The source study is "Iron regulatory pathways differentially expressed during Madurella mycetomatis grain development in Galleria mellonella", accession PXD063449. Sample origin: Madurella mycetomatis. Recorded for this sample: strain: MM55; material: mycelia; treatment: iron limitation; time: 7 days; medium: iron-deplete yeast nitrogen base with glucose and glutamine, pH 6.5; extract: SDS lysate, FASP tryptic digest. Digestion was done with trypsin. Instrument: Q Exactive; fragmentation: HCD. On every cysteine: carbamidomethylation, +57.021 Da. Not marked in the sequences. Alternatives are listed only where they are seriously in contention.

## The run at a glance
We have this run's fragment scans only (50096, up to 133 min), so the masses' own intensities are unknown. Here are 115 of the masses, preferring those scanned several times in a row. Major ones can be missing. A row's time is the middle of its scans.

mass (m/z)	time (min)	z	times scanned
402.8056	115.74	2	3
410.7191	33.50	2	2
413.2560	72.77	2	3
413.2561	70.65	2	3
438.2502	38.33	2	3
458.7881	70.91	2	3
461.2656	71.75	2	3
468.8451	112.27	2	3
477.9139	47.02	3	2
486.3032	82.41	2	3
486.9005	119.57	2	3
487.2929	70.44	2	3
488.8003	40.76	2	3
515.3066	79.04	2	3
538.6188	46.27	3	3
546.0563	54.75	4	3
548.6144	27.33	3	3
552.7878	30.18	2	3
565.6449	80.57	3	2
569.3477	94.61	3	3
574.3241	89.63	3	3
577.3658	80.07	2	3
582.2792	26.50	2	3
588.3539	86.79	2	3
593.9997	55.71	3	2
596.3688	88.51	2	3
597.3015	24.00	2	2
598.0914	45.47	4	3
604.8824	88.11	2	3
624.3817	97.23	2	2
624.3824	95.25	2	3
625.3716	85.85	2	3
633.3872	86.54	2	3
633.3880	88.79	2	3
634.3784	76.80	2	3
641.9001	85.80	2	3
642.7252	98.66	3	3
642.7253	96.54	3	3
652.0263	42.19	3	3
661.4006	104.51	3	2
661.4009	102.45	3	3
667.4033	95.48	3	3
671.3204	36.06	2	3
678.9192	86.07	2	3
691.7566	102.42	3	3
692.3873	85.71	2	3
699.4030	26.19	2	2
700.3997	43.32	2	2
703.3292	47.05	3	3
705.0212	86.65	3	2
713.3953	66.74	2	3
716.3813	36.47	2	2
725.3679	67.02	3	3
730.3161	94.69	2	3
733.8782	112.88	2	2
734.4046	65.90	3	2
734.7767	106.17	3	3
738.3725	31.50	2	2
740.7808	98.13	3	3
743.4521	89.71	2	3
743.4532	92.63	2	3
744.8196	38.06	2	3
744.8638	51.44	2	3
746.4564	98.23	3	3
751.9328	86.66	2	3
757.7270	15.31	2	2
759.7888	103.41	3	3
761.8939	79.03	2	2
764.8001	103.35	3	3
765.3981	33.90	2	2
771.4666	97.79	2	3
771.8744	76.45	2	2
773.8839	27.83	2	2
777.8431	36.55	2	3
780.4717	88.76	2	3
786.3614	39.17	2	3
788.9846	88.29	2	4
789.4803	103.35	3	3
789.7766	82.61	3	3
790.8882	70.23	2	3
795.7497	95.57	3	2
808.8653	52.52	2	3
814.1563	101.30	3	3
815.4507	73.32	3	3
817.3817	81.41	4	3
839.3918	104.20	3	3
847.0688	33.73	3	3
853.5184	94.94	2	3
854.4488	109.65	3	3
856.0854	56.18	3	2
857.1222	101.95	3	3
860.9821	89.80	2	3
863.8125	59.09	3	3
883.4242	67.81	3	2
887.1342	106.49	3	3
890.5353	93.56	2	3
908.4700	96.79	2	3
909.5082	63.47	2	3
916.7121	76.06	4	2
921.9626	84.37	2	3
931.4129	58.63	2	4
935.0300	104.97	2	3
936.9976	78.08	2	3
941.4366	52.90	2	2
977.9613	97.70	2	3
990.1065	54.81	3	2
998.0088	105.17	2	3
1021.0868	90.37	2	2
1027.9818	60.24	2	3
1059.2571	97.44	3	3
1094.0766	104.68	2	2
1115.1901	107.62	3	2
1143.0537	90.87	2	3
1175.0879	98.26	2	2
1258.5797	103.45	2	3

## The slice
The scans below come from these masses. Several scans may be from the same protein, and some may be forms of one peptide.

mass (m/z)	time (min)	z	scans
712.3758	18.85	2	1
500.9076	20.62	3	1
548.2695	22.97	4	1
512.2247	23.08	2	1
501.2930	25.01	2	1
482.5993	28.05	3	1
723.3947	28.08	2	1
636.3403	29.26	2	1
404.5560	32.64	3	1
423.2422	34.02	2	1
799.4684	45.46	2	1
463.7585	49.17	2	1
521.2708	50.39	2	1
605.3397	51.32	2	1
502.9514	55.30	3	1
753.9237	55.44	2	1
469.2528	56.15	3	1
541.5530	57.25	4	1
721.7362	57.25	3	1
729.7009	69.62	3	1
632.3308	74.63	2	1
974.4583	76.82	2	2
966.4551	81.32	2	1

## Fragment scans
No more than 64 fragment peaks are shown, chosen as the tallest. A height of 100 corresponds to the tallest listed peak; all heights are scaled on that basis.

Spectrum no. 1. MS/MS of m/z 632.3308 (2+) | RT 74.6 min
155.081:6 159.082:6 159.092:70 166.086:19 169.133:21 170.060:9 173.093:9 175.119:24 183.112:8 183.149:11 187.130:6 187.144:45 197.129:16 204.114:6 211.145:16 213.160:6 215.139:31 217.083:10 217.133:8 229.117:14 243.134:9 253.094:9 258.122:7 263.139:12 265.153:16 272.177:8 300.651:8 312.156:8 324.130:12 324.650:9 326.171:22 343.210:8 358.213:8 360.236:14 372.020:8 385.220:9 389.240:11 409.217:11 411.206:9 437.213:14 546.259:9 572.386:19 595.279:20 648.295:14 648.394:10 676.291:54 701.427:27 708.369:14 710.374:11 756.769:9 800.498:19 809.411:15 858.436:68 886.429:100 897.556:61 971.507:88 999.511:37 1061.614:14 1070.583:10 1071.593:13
Call: LRDCMPLIVF (99%)
From: 40S ribosomal protein S4 (MMYC01_200788, A0A175WHN2)
Labelled peaks: 166.086 y(1) +F, 265.153 y(2) +V, 385.220 b(3) +LRD, 676.291 b(5) +CM, 886.429 b(7) +PL, 999.511 b(8) +I, 648.295 a(5), 858.436 a(7)

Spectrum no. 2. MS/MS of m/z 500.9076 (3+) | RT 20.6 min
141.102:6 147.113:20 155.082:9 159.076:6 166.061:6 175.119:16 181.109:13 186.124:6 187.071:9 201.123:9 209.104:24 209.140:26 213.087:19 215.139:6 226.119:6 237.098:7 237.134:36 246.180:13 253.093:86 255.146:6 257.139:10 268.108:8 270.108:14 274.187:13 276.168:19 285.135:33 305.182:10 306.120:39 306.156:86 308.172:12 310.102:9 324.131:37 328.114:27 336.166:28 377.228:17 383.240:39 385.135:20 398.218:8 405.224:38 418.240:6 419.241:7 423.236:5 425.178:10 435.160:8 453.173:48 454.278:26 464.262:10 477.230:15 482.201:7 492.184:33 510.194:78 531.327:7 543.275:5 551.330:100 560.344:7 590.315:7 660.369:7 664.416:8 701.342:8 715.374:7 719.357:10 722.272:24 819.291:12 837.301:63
Call: HDAEGPDDLPAHVK (99%)
From: Uncharacterized protein (MMYC01_204970, A0A175W4M8)
Labelled peaks: 147.113 y(1) +K, 246.180 y(2) +V, 383.240 y(3) +H, 454.278 y(4) +A, 551.330 y(5) +P, 276.168 y(5)^2, 664.416 y(6) +L, 253.093 b(2) +HD, 324.131 b(3) +A, 453.173 b(4) +E, 510.194 b(5) +G, 722.272 b(7) +PD, 837.301 b(8) +D, 306.120 b(3)-18, 435.160 b(4)-18, 492.184 b(5)-18, 819.291 b(8)-18, 425.178 a(4), 482.201 a(5), 155.082 int. GP, 159.076 int. DA-28, 181.109 int. AH-28, 187.071 int. DA, 209.104 int. AH, 209.140 int. HV-28, 213.087 int. PD, 237.134 int. HV, 270.108 int. GPD, 306.156 int. PAH, 308.172 int. AHV, 328.114 int. PDD, 385.135 int. GPDD, 405.224 int. PAHV, 419.241 int. LPAH

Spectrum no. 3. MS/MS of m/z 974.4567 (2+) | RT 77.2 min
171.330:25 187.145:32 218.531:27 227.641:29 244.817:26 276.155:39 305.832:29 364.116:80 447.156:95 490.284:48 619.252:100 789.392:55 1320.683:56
Call: TDM[Oxidation]TYPAGFMDVITIEK (90%)
From: 40S ribosomal protein S4 (MMYC01_200788, A0A175WHN2)
Labelled peaks: 276.155 y(2) +EK, 490.284 y(4) +TI, 1320.683 y(12), 364.116 b(3) +TDM[Oxidation], 447.156 b(4)-18, 619.252 int. PAGFMD

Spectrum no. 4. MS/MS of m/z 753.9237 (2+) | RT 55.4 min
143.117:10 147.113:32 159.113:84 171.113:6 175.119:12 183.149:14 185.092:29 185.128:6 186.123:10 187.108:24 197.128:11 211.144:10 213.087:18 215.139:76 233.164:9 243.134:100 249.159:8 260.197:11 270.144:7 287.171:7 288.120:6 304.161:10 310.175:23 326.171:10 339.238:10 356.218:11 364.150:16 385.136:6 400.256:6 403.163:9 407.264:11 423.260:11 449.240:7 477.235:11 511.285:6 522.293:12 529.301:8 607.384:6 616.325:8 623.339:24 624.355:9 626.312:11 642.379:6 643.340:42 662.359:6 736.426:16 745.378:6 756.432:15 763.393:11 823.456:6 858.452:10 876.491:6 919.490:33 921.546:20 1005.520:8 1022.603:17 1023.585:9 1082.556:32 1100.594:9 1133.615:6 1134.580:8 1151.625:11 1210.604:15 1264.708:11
Call: IELETGKITDFIK (99%)
From: 40S ribosomal protein S4 (MMYC01_200788, A0A175WHN2)
Labelled peaks: 147.113 y(1) +K, 260.197 y(2) +I, 407.264 y(3) +F, 522.293 y(4) +D, 623.339 y(5) +T, 736.426 y(6) +I, 921.546 y(8) +GK, 1022.603 y(9) +T, 1151.625 y(10) +E, 1264.708 y(11) +L, 243.134 b(2) +IE, 356.218 b(3) +L, 643.340 b(6) +ETG, 1100.594 b(10), 1133.615 y(10)-18, 624.355 y(11)-17^2, 1082.556 b(10)-18, 215.139 a(2), 186.123 int. GK, 287.171 int. TGK, 288.120 int. ETG, 364.150 int. TDF, 400.256 int. TGKI, 477.235 int. ITDF

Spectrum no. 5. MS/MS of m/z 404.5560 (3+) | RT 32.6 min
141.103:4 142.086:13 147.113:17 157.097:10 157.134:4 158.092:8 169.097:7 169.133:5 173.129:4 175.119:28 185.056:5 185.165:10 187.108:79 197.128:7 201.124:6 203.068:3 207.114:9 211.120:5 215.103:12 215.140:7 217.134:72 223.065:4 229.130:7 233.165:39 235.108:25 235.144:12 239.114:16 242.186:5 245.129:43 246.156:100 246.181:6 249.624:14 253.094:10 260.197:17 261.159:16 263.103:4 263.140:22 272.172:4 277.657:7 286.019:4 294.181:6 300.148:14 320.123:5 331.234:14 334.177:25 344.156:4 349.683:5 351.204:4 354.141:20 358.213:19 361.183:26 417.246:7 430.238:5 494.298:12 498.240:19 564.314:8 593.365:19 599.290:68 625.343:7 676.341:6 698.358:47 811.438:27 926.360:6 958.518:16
Call: GVPFLVTHDAR (99%)
From: 40S ribosomal protein S4 (MMYC01_200788, A0A175WHN2)
Labelled peaks: 175.119 y(1) +R, 246.156 y(2) +A, 361.183 y(3) +D, 498.240 y(4) +H, 249.624 y(4)^2, 599.290 y(5) +T, 300.148 y(5)^2, 698.358 y(6) +V, 349.683 y(6)^2, 811.438 y(7) +L, 958.518 y(8) +F, 157.097 b(2) +GV, 158.092 y(1)-17, 229.130 y(2)-17, 344.156 y(3)-17, 354.141 int. THD, 358.213 int. PFL

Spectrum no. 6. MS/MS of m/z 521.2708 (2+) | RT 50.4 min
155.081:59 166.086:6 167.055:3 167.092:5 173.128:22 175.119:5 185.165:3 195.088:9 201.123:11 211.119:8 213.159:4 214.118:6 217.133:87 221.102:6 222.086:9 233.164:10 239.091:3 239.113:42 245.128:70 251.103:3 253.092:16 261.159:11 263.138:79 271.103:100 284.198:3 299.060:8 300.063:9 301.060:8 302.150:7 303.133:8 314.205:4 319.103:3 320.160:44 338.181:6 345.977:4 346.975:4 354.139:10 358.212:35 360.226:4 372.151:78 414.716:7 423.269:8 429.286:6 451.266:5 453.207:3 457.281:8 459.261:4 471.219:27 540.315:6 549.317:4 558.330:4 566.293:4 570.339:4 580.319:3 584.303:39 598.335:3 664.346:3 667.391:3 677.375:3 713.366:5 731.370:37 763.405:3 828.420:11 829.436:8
Call: GGVPFLVTHD (99%)
From: 40S ribosomal protein S4 (MMYC01_200788, A0A175WHN2)
Labelled peaks: 271.103 y(2) +HD, 372.151 y(3) +T, 471.219 y(4) +V, 584.303 y(5) +L, 731.370 y(6) +F, 828.420 y(7) +P, 414.716 y(7)^2, 214.118 b(3) +GGV, 253.092 y(2)-18, 354.139 y(3)-18, 453.207 y(4)-18, 566.293 y(5)-18, 713.366 y(6)-18, 314.205 int. LVT, 338.181 int. VTH, 358.212 int. PFL, 360.226 int. FLV, 451.266 int. LVTH, 457.281 int. VPFL, 558.330 int. PFLVT

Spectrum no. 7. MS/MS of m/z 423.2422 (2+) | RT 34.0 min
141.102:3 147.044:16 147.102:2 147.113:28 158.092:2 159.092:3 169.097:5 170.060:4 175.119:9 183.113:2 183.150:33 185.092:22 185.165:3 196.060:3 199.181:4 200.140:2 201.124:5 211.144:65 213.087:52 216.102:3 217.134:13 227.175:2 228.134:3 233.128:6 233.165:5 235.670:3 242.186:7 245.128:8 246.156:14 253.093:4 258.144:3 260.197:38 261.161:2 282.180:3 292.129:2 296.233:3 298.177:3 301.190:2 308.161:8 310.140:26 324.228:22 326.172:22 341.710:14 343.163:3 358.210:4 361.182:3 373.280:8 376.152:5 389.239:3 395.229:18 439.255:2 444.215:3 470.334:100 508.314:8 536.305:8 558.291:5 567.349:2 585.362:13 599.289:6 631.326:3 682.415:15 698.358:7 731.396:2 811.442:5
Call: YPDPLIK (99%)
From: 40S ribosomal protein S4 (MMYC01_200788, A0A175WHN2)
Labelled peaks: 147.113 y(1) +K, 260.197 y(2) +I, 373.280 y(3) +L, 470.334 y(4) +P, 235.670 y(4)^2, 585.362 y(5) +D, 682.415 y(6) +P, 341.710 y(6)^2, 376.152 b(3) +YPD, 242.186 y(2)-18, 567.349 y(5)-18, 233.128 a(2), 310.140 int. PDP, 324.228 int. PLI, 326.172 int. DPL, 439.255 int. DPLI, 536.305 int. PDPLI
Further peaks fit a co-eluting peptide: GGVPFLVTHDAR (3+, m/z 423.56): 175.119 y(1), 246.156 y(2), 361.182 y(3), 599.289 y(5), 698.358 y(6), 811.442 y(7)

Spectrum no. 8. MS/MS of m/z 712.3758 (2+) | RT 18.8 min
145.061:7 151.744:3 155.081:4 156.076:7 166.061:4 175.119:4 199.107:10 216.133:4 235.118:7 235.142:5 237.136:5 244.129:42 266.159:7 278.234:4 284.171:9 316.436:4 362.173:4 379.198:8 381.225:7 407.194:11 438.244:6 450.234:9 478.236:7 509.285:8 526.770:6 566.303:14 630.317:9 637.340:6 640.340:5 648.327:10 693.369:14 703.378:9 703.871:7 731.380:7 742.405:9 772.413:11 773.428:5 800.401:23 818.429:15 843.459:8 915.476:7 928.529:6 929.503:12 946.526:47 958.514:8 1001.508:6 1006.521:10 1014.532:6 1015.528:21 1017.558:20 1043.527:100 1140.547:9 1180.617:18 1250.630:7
Call: SGVYAPRPSAGPHK (99%)
From: 40S ribosomal protein S4 (MMYC01_200788, A0A175WHN2)
Labelled peaks: 284.171 y(2) +HK, 381.225 y(3) +P, 438.244 y(4) +G, 509.285 y(5) +A, 693.369 y(7) +PS, 946.526 y(9) +PR, 1017.558 y(10) +A, 1180.617 y(11) +Y, 640.340 y(12)^2 +V, 145.061 b(2) +SG, 244.129 b(3) +V, 407.194 b(4) +Y, 478.236 b(5) +A, 731.380 b(7) +PR, 915.476 b(9) +PS, 1043.527 b(11) +AG, 266.159 y(2)-18, 928.529 y(9)-18, 929.503 y(9)-17, 630.317 b(13)-18^2, 216.133 a(3), 379.198 a(4), 450.234 a(5), 1015.528 a(11), 703.378 precursor-18^2, 703.871 precursor-17^2, 155.081 int. GP, 235.118 int. PH, 566.303 int. PRPSAG

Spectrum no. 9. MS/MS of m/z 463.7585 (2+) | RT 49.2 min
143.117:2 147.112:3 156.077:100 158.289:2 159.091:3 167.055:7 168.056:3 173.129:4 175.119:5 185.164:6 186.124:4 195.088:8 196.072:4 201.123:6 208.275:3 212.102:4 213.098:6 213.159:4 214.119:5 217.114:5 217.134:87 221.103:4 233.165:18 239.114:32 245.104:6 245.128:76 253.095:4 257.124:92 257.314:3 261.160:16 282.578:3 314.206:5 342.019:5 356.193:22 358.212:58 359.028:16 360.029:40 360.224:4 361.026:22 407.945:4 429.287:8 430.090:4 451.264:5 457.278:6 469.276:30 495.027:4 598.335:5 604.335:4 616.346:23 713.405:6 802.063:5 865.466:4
Compared with scan 6, this peptide measures about 115.02 Da lighter. Recurring here: scan 6's b(3). Shifted by that mass: scan 6's y(2) to 156.077 (y(1) here), y(3) to 257.124 (y(2) here), y(4) to 356.193 (y(3) here), y(5) to 469.276 (y(4) here), y(6) to 616.346 (y(5) here).
Call: GGVPFLVTH (99%)
From: 40S ribosomal protein S4 (MMYC01_200788, A0A175WHN2)
Labelled peaks: 156.077 y(1) +H, 257.124 y(2) +T, 356.193 y(3) +V, 469.276 y(4) +L, 616.346 y(5) +F, 713.405 y(6) +P, 214.119 b(3) +GGV, 239.114 y(2)-18, 451.264 y(4)-18, 598.335 y(5)-18, 186.124 a(3), 173.129 int. VT-28, 185.164 int. LV-28, 201.123 int. VT, 213.159 int. LV, 217.134 int. PF-28, 233.165 int. FL-28, 245.128 int. PF, 261.160 int. FL, 314.206 int. LVT, 358.212 int. PFL, 457.278 int. VPFL

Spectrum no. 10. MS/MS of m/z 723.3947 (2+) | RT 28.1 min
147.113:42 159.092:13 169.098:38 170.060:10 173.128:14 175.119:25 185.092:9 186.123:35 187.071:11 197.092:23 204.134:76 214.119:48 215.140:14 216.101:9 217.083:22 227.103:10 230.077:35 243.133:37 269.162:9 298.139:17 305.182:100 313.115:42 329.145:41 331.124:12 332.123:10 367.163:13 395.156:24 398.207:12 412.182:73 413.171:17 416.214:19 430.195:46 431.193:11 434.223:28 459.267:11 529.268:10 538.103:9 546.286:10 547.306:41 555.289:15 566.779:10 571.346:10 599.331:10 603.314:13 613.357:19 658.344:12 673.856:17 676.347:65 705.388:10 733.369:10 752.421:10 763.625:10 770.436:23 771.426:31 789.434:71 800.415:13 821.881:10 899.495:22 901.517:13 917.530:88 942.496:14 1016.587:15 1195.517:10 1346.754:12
Call: VNDTVKIELETGK (99%)
From: 40S ribosomal protein S4 (MMYC01_200788, A0A175WHN2)
Labelled peaks: 147.113 y(1) +K, 204.134 y(2) +G, 305.182 y(3) +T, 434.223 y(4) +E, 547.306 y(5) +L, 676.347 y(6) +E, 789.434 y(7) +I, 917.530 y(8) +K, 459.267 y(8)^2, 1016.587 y(9) +V, 673.856 y(12)^2 +NDT, 214.119 b(2) +VN, 329.145 b(3) +D, 430.195 b(4) +T, 529.268 b(5) +V, 770.436 b(7) +KI, 899.495 b(8) +E, 416.214 y(4)-18, 658.344 y(6)-18, 771.426 y(7)-18, 197.092 b(2)-17, 412.182 b(4)-18, 413.171 b(4)-17, 752.421 b(7)-18, 186.123 a(2), 215.140 int. IE-28, 217.083 int. DT, 230.077 int. ND, 243.133 int. IE, 313.115 int. NDT-18, 331.124 int. NDT

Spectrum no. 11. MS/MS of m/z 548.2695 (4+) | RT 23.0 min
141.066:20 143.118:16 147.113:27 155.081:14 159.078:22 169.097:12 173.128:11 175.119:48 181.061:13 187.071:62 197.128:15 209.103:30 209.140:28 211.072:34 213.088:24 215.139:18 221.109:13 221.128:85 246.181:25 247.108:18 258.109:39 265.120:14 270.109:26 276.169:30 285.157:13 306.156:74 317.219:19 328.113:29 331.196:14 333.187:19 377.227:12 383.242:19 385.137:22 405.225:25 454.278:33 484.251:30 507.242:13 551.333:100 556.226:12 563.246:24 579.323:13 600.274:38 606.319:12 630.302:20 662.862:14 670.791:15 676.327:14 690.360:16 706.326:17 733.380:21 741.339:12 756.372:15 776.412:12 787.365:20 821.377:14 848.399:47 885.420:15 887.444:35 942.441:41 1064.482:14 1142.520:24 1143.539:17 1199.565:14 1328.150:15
Against scan 2, this peptide measures about 689.35 Da heavier. The peaks in common include that scan's y(1), y(2), y(3), y(4), y(5) and y(5)^2. Shifted by that mass: that scan's b(2) to 942.441 (b(8) here), b(4) to 1142.520 (b(10) here), b(5) to 1199.565 (b(11) here).
Call: GEALYRHDAEGPDDLPAHVK (99%)
From: Uncharacterized protein (MMYC01_204970, A0A175W4M8)
Labelled peaks: 147.113 y(1) +K, 246.181 y(2) +V, 383.242 y(3) +H, 454.278 y(4) +A, 551.333 y(5) +P, 276.169 y(5)^2, 187.071 b(2) +GE, 258.109 b(3) +A, 690.360 b(6) +LYR, 942.441 b(8) +HD, 507.242 b(9)^2 +A, 1142.520 b(10) +E, 1199.565 b(11) +G, 600.274 b(11)^2, 706.326 b(13)^2 +PD, 563.246 b(10)-17^2, 159.078 a(2), 270.109 int. GPD, 306.156 int. PAH, 328.113 int. PDD, 385.137 int. GPDD, 405.225 int. PAHV

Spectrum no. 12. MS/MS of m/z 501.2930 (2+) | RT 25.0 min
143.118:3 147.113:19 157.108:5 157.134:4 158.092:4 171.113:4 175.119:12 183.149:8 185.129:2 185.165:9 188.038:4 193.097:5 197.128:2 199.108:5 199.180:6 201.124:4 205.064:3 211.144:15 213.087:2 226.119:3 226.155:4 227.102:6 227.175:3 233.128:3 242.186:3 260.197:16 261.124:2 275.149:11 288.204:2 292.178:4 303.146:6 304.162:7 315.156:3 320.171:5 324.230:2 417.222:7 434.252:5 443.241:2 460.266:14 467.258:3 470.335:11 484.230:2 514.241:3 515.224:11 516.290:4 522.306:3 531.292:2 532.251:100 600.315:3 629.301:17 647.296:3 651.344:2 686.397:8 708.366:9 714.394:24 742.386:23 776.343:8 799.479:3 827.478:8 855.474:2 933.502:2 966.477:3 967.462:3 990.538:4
Compared with scan 7, the neutral mass is about 156.10 Da heavier. The peaks in common include that scan's y(1), y(2) and y(4). Moved by the same mass: scan 7's b(3) to 532.251 (b(4) here).
Call: RYPDPLIK (99%)
From: 40S ribosomal protein S4 (MMYC01_200788, A0A175WHN2)
Labelled peaks: 147.113 y(1) +K, 260.197 y(2) +I, 470.335 y(4) +PL, 320.171 b(2) +RY, 417.222 b(3) +P, 532.251 b(4) +D, 629.301 b(5) +P, 315.156 b(5)^2, 742.386 b(6) +L, 855.474 b(7) +I, 242.186 y(2)-18, 303.146 b(2)-17, 514.241 b(4)-18, 515.224 b(4)-17, 292.178 a(2), 714.394 a(6), 827.478 a(7), 183.149 int. PL-28, 199.180 int. LI-28, 211.144 int. PL, 213.087 int. PD, 227.175 int. LI, 233.128 int. YP-28, 261.124 int. YP, 324.230 int. PLI

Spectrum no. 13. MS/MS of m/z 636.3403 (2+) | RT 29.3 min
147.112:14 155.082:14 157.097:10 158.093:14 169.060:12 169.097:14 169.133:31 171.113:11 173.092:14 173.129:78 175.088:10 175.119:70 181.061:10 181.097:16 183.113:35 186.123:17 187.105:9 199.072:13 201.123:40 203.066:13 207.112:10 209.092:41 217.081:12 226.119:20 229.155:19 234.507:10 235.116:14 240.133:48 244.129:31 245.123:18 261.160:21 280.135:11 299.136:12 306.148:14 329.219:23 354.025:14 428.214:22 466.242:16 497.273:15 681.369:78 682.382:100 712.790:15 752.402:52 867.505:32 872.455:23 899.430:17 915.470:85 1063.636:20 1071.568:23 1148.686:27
Call: LSGVYAPRPSAGP (99%)
From: 40S ribosomal protein S4 (MMYC01_200788, A0A175WHN2)
Labelled peaks: 173.092 y(2) +GP, 244.129 y(3) +A, 428.214 y(5) +PS, 681.369 y(7) +PR, 752.402 y(8) +A, 915.470 y(9) +Y, 1071.568 y(11) +GV, 201.123 b(2) +LS, 155.082 y(2)-18, 226.119 y(3)-18, 183.113 b(2)-18, 240.133 b(3)-18, 173.129 a(2)

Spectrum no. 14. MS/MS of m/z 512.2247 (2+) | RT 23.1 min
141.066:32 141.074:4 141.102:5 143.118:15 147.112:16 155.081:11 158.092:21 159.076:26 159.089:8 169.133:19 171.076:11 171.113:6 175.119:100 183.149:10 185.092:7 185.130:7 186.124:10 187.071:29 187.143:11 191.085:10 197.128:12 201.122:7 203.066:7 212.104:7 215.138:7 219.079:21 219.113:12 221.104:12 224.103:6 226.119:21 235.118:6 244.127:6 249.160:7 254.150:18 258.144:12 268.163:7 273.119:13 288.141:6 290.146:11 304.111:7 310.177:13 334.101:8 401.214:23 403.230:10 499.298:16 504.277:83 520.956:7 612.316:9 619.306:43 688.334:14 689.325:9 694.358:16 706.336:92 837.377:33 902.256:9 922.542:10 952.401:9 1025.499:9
Call: ADMSDTLDR (99%)
From: Uncharacterized protein (MMYC01_204970, A0A175W4M8)
Labelled peaks: 175.119 y(1) +R, 290.146 y(2) +D, 403.230 y(3) +L, 504.277 y(4) +T, 619.306 y(5) +D, 706.336 y(6) +S, 837.377 y(7) +M, 952.401 y(8) +D, 187.071 b(2) +AD, 158.092 y(1)-17, 273.119 y(2)-17, 244.127 y(4)-17^2, 159.076 a(2), 187.143 int. TL-28, 191.085 int. MS-28, 197.128 int. TL-18, 203.066 int. SD, 215.138 int. TL, 219.079 int. MS

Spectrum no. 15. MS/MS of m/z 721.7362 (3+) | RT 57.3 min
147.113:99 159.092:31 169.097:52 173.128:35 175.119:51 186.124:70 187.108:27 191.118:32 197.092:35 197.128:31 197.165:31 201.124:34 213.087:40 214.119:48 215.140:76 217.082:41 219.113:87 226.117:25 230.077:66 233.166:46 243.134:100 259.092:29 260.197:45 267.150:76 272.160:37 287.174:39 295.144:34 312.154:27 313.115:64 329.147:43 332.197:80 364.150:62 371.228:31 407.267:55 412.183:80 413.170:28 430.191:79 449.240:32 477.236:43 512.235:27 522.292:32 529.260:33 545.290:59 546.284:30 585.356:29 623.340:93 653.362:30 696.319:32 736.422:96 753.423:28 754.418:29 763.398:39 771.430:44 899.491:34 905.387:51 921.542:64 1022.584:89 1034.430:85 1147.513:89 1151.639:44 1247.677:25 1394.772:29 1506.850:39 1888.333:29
Against scan 4, the neutral mass is about 656.35 Da heavier. Recurring here: scan 4's y(2), y(3), y(4), y(5), y(6), y(8), y(9) and y(10). Shifted by that mass: scan 4's b(2) to 899.491 (b(8) here).
Call: VNDTVKIELETGKITDFIK (99%)
From: 40S ribosomal protein S4 (MMYC01_200788, A0A175WHN2)
Labelled peaks: 147.113 y(1) +K, 260.197 y(2) +I, 407.267 y(3) +F, 522.292 y(4) +D, 623.340 y(5) +T, 736.422 y(6) +I, 921.542 y(8) +GK, 1022.584 y(9) +T, 1151.639 y(10) +E, 1506.850 y(13) +IEL, 214.119 b(2) +VN, 329.147 b(3) +D, 430.191 b(4) +T, 529.260 b(5) +V, 899.491 b(8) +KIE, 1247.677 y(11)-17, 197.092 b(2)-17, 412.183 b(4)-18, 413.170 b(4)-17, 512.235 b(5)-17, 753.423 b(7)-17, 186.124 a(2), 287.174 int. TGK, 364.150 int. TDF, 371.228 int. KIE, 477.236 int. ITDF

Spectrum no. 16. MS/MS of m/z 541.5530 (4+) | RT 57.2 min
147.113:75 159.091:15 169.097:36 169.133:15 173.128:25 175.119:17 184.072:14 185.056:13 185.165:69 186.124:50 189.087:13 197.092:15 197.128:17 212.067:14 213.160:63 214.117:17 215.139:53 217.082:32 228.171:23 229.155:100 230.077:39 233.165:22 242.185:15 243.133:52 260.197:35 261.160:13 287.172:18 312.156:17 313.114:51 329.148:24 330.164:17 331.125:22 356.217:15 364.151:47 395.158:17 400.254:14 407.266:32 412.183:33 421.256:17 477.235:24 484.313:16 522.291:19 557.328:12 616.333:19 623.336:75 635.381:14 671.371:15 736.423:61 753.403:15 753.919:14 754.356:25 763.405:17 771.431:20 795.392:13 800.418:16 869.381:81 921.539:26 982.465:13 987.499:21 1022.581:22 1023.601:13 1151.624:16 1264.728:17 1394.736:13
The same neutral mass as scan 15, at another charge and at about the same time. The peaks in common include that scan's y(2), y(3), y(4), y(5), y(6), y(8), y(9) and y(10).
Call: VNDTVKIELETGKITDFIK (99%)
From: 40S ribosomal protein S4 (MMYC01_200788, A0A175WHN2)
Labelled peaks: 147.113 y(1) +K, 260.197 y(2) +I, 407.266 y(3) +F, 522.291 y(4) +D, 623.336 y(5) +T, 736.423 y(6) +I, 921.539 y(8) +GK, 1022.581 y(9) +T, 1151.624 y(10) +E, 1264.728 y(11) +L, 753.919 y(13)^2 +IE, 214.117 b(2) +VN, 329.148 b(3) +D, 242.185 y(2)-18, 197.092 b(2)-17, 412.183 b(4)-18, 753.403 b(7)-17, 186.124 a(2), 287.172 int. TGK, 312.156 int. ITD-18, 313.114 int. NDT-18, 330.164 int. ITD, 331.125 int. NDT, 356.217 int. IEL, 364.151 int. TDF, 400.254 int. TGKI, 477.235 int. ITDF, 484.313 int. KIEL

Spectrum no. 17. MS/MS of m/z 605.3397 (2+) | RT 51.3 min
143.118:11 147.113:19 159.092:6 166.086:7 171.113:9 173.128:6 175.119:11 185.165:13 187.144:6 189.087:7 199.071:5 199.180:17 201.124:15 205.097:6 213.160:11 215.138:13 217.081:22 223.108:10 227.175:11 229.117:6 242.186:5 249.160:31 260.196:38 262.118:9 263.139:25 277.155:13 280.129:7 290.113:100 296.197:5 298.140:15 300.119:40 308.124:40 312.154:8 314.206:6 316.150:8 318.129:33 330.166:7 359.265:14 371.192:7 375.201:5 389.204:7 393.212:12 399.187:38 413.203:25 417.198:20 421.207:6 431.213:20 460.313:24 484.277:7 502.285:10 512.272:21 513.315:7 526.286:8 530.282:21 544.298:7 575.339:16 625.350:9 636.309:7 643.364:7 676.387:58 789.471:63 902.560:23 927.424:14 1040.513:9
Call: GSYLITDTVLK (99%)
From: Uncharacterized protein (MMYC01_204970, A0A175W4M8)
Labelled peaks: 147.113 y(1) +K, 260.196 y(2) +L, 359.265 y(3) +V, 460.313 y(4) +T, 575.339 y(5) +D, 676.387 y(6) +T, 789.471 y(7) +I, 902.560 y(8) +L, 308.124 b(3) +GSY, 421.207 b(4) +L, 242.186 y(2)-18, 290.113 b(3)-18, 280.129 a(3), 393.212 a(4), 296.197 int. TVL-18, 298.140 int. DTV-18, 300.119 int. TDT-18, 312.154 int. ITD-18, 314.206 int. TVL, 316.150 int. DTV, 318.129 int. TDT, 330.166 int. ITD, 417.198 int. TDTV, 431.213 int. ITDT

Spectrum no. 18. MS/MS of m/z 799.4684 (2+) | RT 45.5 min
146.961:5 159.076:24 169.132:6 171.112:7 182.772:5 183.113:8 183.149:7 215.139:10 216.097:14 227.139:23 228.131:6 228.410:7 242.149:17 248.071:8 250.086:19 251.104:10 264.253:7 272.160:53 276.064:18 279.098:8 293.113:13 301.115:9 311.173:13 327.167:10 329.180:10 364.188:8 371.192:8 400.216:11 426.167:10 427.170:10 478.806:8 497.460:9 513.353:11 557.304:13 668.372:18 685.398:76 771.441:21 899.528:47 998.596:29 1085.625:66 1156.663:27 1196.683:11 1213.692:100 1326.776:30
Call: SALIGASVTIPIRDGK (99%)
From: Uncharacterized protein (MMYC01_204970, A0A175W4M8)
Labelled peaks: 685.398 y(6), 899.528 y(8) +TI, 998.596 y(9) +V, 1085.625 y(10) +S, 1156.663 y(11) +A, 1213.692 y(12) +G, 1326.776 y(13) +I, 159.076 b(2) +SA, 272.160 b(3) +L, 668.372 y(6)-17, 171.112 int. IG, 215.139 int. TI, 216.097 int. GAS, 242.149 int. IGA, 329.180 int. IGAS

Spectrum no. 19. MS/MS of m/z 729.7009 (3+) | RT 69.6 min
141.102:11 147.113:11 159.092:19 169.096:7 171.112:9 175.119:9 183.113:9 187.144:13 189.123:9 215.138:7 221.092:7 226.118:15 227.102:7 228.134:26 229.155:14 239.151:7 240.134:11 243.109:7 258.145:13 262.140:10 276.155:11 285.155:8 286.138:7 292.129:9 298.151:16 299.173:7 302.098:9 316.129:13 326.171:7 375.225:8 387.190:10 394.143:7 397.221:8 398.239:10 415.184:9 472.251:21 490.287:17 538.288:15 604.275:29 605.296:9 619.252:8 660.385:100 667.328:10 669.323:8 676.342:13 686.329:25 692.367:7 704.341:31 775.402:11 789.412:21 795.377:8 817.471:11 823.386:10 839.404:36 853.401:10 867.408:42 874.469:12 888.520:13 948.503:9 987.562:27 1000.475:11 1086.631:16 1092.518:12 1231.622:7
Call: VRTDMTYPAGFMDVITIEK (99%)
From: 40S ribosomal protein S4 (MMYC01_200788, A0A175WHN2)
Labelled peaks: 147.113 y(1) +K, 276.155 y(2) +E, 490.287 y(4) +TI, 817.471 y(7) +DVI, 948.503 y(8) +M, 472.251 b(4), 704.341 b(6) +MT, 867.408 b(7) +Y, 1092.518 b(10) +PAG, 258.145 y(2)-18, 239.151 b(2)-17, 686.329 b(6)-18, 676.342 a(6), 839.404 a(7), 226.118 int. PAG, 394.143 int. FMD, 619.252 int. PAGFMD

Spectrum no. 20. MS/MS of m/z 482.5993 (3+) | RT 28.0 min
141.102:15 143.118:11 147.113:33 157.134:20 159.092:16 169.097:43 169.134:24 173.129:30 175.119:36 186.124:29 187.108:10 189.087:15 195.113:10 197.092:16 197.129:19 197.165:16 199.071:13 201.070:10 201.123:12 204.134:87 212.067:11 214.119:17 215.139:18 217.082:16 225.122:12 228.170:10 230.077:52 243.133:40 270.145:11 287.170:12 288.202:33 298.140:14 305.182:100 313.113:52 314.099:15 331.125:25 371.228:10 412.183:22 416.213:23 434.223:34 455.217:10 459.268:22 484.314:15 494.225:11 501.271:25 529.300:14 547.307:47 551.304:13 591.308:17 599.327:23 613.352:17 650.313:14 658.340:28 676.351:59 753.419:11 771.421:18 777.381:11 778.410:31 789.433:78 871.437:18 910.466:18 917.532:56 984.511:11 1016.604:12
Same neutral mass as scan 10, in a different charge state and at about the same time. Recurring here: scan 10's y(3), y(4), y(5), y(6), y(7), y(8), y(8)^2 and y(9).
Call: VNDTVKIELETGK (99%)
From: 40S ribosomal protein S4 (MMYC01_200788, A0A175WHN2)
Labelled peaks: 147.113 y(1) +K, 204.134 y(2) +G, 305.182 y(3) +T, 434.223 y(4) +E, 547.307 y(5) +L, 676.351 y(6) +E, 789.433 y(7) +I, 917.532 y(8) +K, 459.268 y(8)^2, 1016.604 y(9) +V, 214.119 b(2) +VN, 187.108 y(2)-17, 287.170 y(3)-18, 416.213 y(4)-18, 529.300 y(5)-18, 658.340 y(6)-18, 771.421 y(7)-18, 197.092 b(2)-17, 412.183 b(4)-18, 753.419 b(7)-17, 186.124 a(2), 173.129 int. TV-28, 189.087 int. DT-28, 199.071 int. DT-18, 201.123 int. TV, 215.139 int. IE-28, 217.082 int. DT, 225.122 int. IE-18, 228.170 int. VK, 230.077 int. ND, 243.133 int. IE, 313.113 int. NDT-18, 331.125 int. NDT, 371.228 int. KIE, 484.314 int. KIEL

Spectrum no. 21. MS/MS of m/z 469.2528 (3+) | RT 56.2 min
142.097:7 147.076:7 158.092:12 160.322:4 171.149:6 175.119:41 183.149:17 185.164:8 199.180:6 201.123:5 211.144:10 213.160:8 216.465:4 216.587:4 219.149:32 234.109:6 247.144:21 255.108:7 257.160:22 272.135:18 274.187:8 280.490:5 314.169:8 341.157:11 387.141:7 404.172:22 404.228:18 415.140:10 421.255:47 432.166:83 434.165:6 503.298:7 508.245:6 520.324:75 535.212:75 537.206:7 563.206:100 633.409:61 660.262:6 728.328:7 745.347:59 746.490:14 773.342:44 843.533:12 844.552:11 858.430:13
Call: RDCMPLIVFVR (99%)
From: 40S ribosomal protein S4 (MMYC01_200788, A0A175WHN2)
Labelled peaks: 175.119 y(1) +R, 274.187 y(2) +V, 421.255 y(3) +F, 520.324 y(4) +V, 633.409 y(5) +I, 746.490 y(6) +L, 272.135 b(2) +RD, 432.166 b(3) +C, 216.587 b(3)^2, 563.206 b(4) +M, 660.262 b(5) +P, 773.342 b(6) +L, 158.092 y(1)-17, 257.160 y(2)-17, 404.228 y(3)-17, 503.298 y(4)-17, 255.108 b(2)-17, 415.140 b(3)-17, 404.172 a(3), 535.212 a(4), 745.347 a(6), 183.149 int. PL-28, 185.164 int. IV-28, 211.144 int. PL, 213.160 int. IV, 219.149 int. VF-28, 247.144 int. VF

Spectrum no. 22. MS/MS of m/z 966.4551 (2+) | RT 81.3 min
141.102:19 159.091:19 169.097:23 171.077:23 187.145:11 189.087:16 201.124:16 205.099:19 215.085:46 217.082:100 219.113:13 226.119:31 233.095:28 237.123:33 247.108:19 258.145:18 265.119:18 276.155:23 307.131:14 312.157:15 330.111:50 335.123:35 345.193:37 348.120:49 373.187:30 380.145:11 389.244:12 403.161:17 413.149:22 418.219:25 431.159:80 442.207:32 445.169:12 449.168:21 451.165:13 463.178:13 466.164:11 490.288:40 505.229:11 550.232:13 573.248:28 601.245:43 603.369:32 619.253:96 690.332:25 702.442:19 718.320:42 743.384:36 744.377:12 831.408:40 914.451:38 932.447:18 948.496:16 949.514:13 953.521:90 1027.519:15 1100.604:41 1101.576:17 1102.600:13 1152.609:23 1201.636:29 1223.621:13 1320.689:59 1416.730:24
Relative to scan 3, the neutral mass is about 16.00 Da lighter. Recurring here: scan 3's y(2), y(4) and y(12). Moved by the same mass: scan 3's b(3) to 348.120.
Call: TDMTYPAGFMDVITIEK (90%)
From: 40S ribosomal protein S4 (MMYC01_200788, A0A175WHN2)
Labelled peaks: 276.155 y(2) +EK, 389.244 y(3) +I, 490.288 y(4) +T, 603.369 y(5) +I, 702.442 y(6) +V, 948.496 y(8) +MD, 1152.609 y(10) +GF, 1223.621 y(11) +A, 1320.689 y(12) +P, 217.082 b(2) +TD, 348.120 b(3) +M, 449.168 b(4) +T, 258.145 y(2)-18, 330.111 b(3)-18, 431.159 b(4)-18, 189.087 a(2), 226.119 int. PAG, 373.187 int. PAGF, 451.165 int. GFMD, 619.253 int. PAGFMD

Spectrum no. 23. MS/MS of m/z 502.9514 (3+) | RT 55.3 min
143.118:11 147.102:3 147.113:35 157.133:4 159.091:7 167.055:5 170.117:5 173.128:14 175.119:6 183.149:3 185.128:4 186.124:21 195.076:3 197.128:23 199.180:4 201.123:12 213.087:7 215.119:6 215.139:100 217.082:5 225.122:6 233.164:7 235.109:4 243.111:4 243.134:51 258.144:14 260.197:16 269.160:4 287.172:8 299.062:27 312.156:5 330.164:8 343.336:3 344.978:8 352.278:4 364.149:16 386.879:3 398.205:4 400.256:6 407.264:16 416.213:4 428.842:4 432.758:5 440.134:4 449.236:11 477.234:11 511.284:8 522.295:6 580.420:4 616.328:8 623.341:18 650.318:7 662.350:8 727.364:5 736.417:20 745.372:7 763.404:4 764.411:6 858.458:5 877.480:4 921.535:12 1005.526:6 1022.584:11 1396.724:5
The same neutral mass as scan 4, at another charge and at about the same time. Recurring here: that scan's y(1), y(2), y(3), y(4), y(5), y(6), y(8) and y(9).
Call: IELETGKITDFIK (99%)
From: 40S ribosomal protein S4 (MMYC01_200788, A0A175WHN2)
Labelled peaks: 147.113 y(1) +K, 260.197 y(2) +I, 407.264 y(3) +F, 522.295 y(4) +D, 623.341 y(5) +T, 736.417 y(6) +I, 432.758 y(7)^2 +K, 921.535 y(8) +G, 1022.584 y(9) +T, 243.134 b(2) +IE, 225.122 b(2)-18, 215.139 a(2), 186.124 int. GK, 217.082 int. TD, 269.160 int. TGK-18, 287.172 int. TGK, 312.156 int. ITD-18, 330.164 int. ITD, 364.149 int. TDF, 400.256 int. TGKI, 416.213 int. ETGK, 477.234 int. ITDF

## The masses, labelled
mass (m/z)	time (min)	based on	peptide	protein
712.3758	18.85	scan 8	SGVYAPRPSAGPHK	40S ribosomal protein S4 (A0A175WHN2)
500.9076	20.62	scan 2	HDAEGPDDLPAHVK	Uncharacterized protein (A0A175W4M8)
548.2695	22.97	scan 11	GEALYRHDAEGPDDLPAHVK	Uncharacterized protein (A0A175W4M8)
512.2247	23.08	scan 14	ADMSDTLDR	Uncharacterized protein (A0A175W4M8)
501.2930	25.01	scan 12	RYPDPLIK	40S ribosomal protein S4 (A0A175WHN2)
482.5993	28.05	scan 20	VNDTVKIELETGK	40S ribosomal protein S4 (A0A175WHN2)
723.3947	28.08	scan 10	VNDTVKIELETGK	40S ribosomal protein S4 (A0A175WHN2)
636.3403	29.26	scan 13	LSGVYAPRPSAGP	40S ribosomal protein S4 (A0A175WHN2)
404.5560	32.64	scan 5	GVPFLVTHDAR	40S ribosomal protein S4 (A0A175WHN2)
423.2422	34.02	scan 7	YPDPLIK	40S ribosomal protein S4 (A0A175WHN2)
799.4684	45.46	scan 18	SALIGASVTIPIRDGK	Uncharacterized protein (A0A175W4M8)
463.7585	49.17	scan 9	GGVPFLVTH	40S ribosomal protein S4 (A0A175WHN2)
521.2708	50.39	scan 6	GGVPFLVTHD	40S ribosomal protein S4 (A0A175WHN2)
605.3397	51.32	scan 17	GSYLITDTVLK	Uncharacterized protein (A0A175W4M8)
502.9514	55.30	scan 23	IELETGKITDFIK	40S ribosomal protein S4 (A0A175WHN2)
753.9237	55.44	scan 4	IELETGKITDFIK	40S ribosomal protein S4 (A0A175WHN2)
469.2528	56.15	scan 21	RDCMPLIVFVR	40S ribosomal protein S4 (A0A175WHN2)
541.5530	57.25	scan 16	VNDTVKIELETGKITDFIK	40S ribosomal protein S4 (A0A175WHN2)
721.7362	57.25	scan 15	VNDTVKIELETGKITDFIK	40S ribosomal protein S4 (A0A175WHN2)
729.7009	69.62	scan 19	VRTDMTYPAGFMDVITIEK	40S ribosomal protein S4 (A0A175WHN2)
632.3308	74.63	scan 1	LRDCMPLIVF	40S ribosomal protein S4 (A0A175WHN2)
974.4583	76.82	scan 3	TDM[Oxidation]TYPAGFMDVITIEK	40S ribosomal protein S4 (A0A175WHN2)
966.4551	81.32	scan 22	TDMTYPAGFMDVITIEK	40S ribosomal protein S4 (A0A175WHN2)

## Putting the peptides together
- Scans 1, 3, 4, 5, 6, 7, 8, 9, 10, 12, 13, 15, 16, 19, 20, 21, 22 and 23: 14 peptides of 40S ribosomal protein S4 (MMYC01_200788, A0A175WHN2). These scans cover residues 23-49, 76-94, 134-145 and 148-174 of its 262 residues.
- Scans 2, 11, 14, 17 and 18: 5 peptides of Uncharacterized protein (MMYC01_204970, A0A175W4M8). These scans cover residues 84-94, 130-138 and 147-182 of its 214 residues.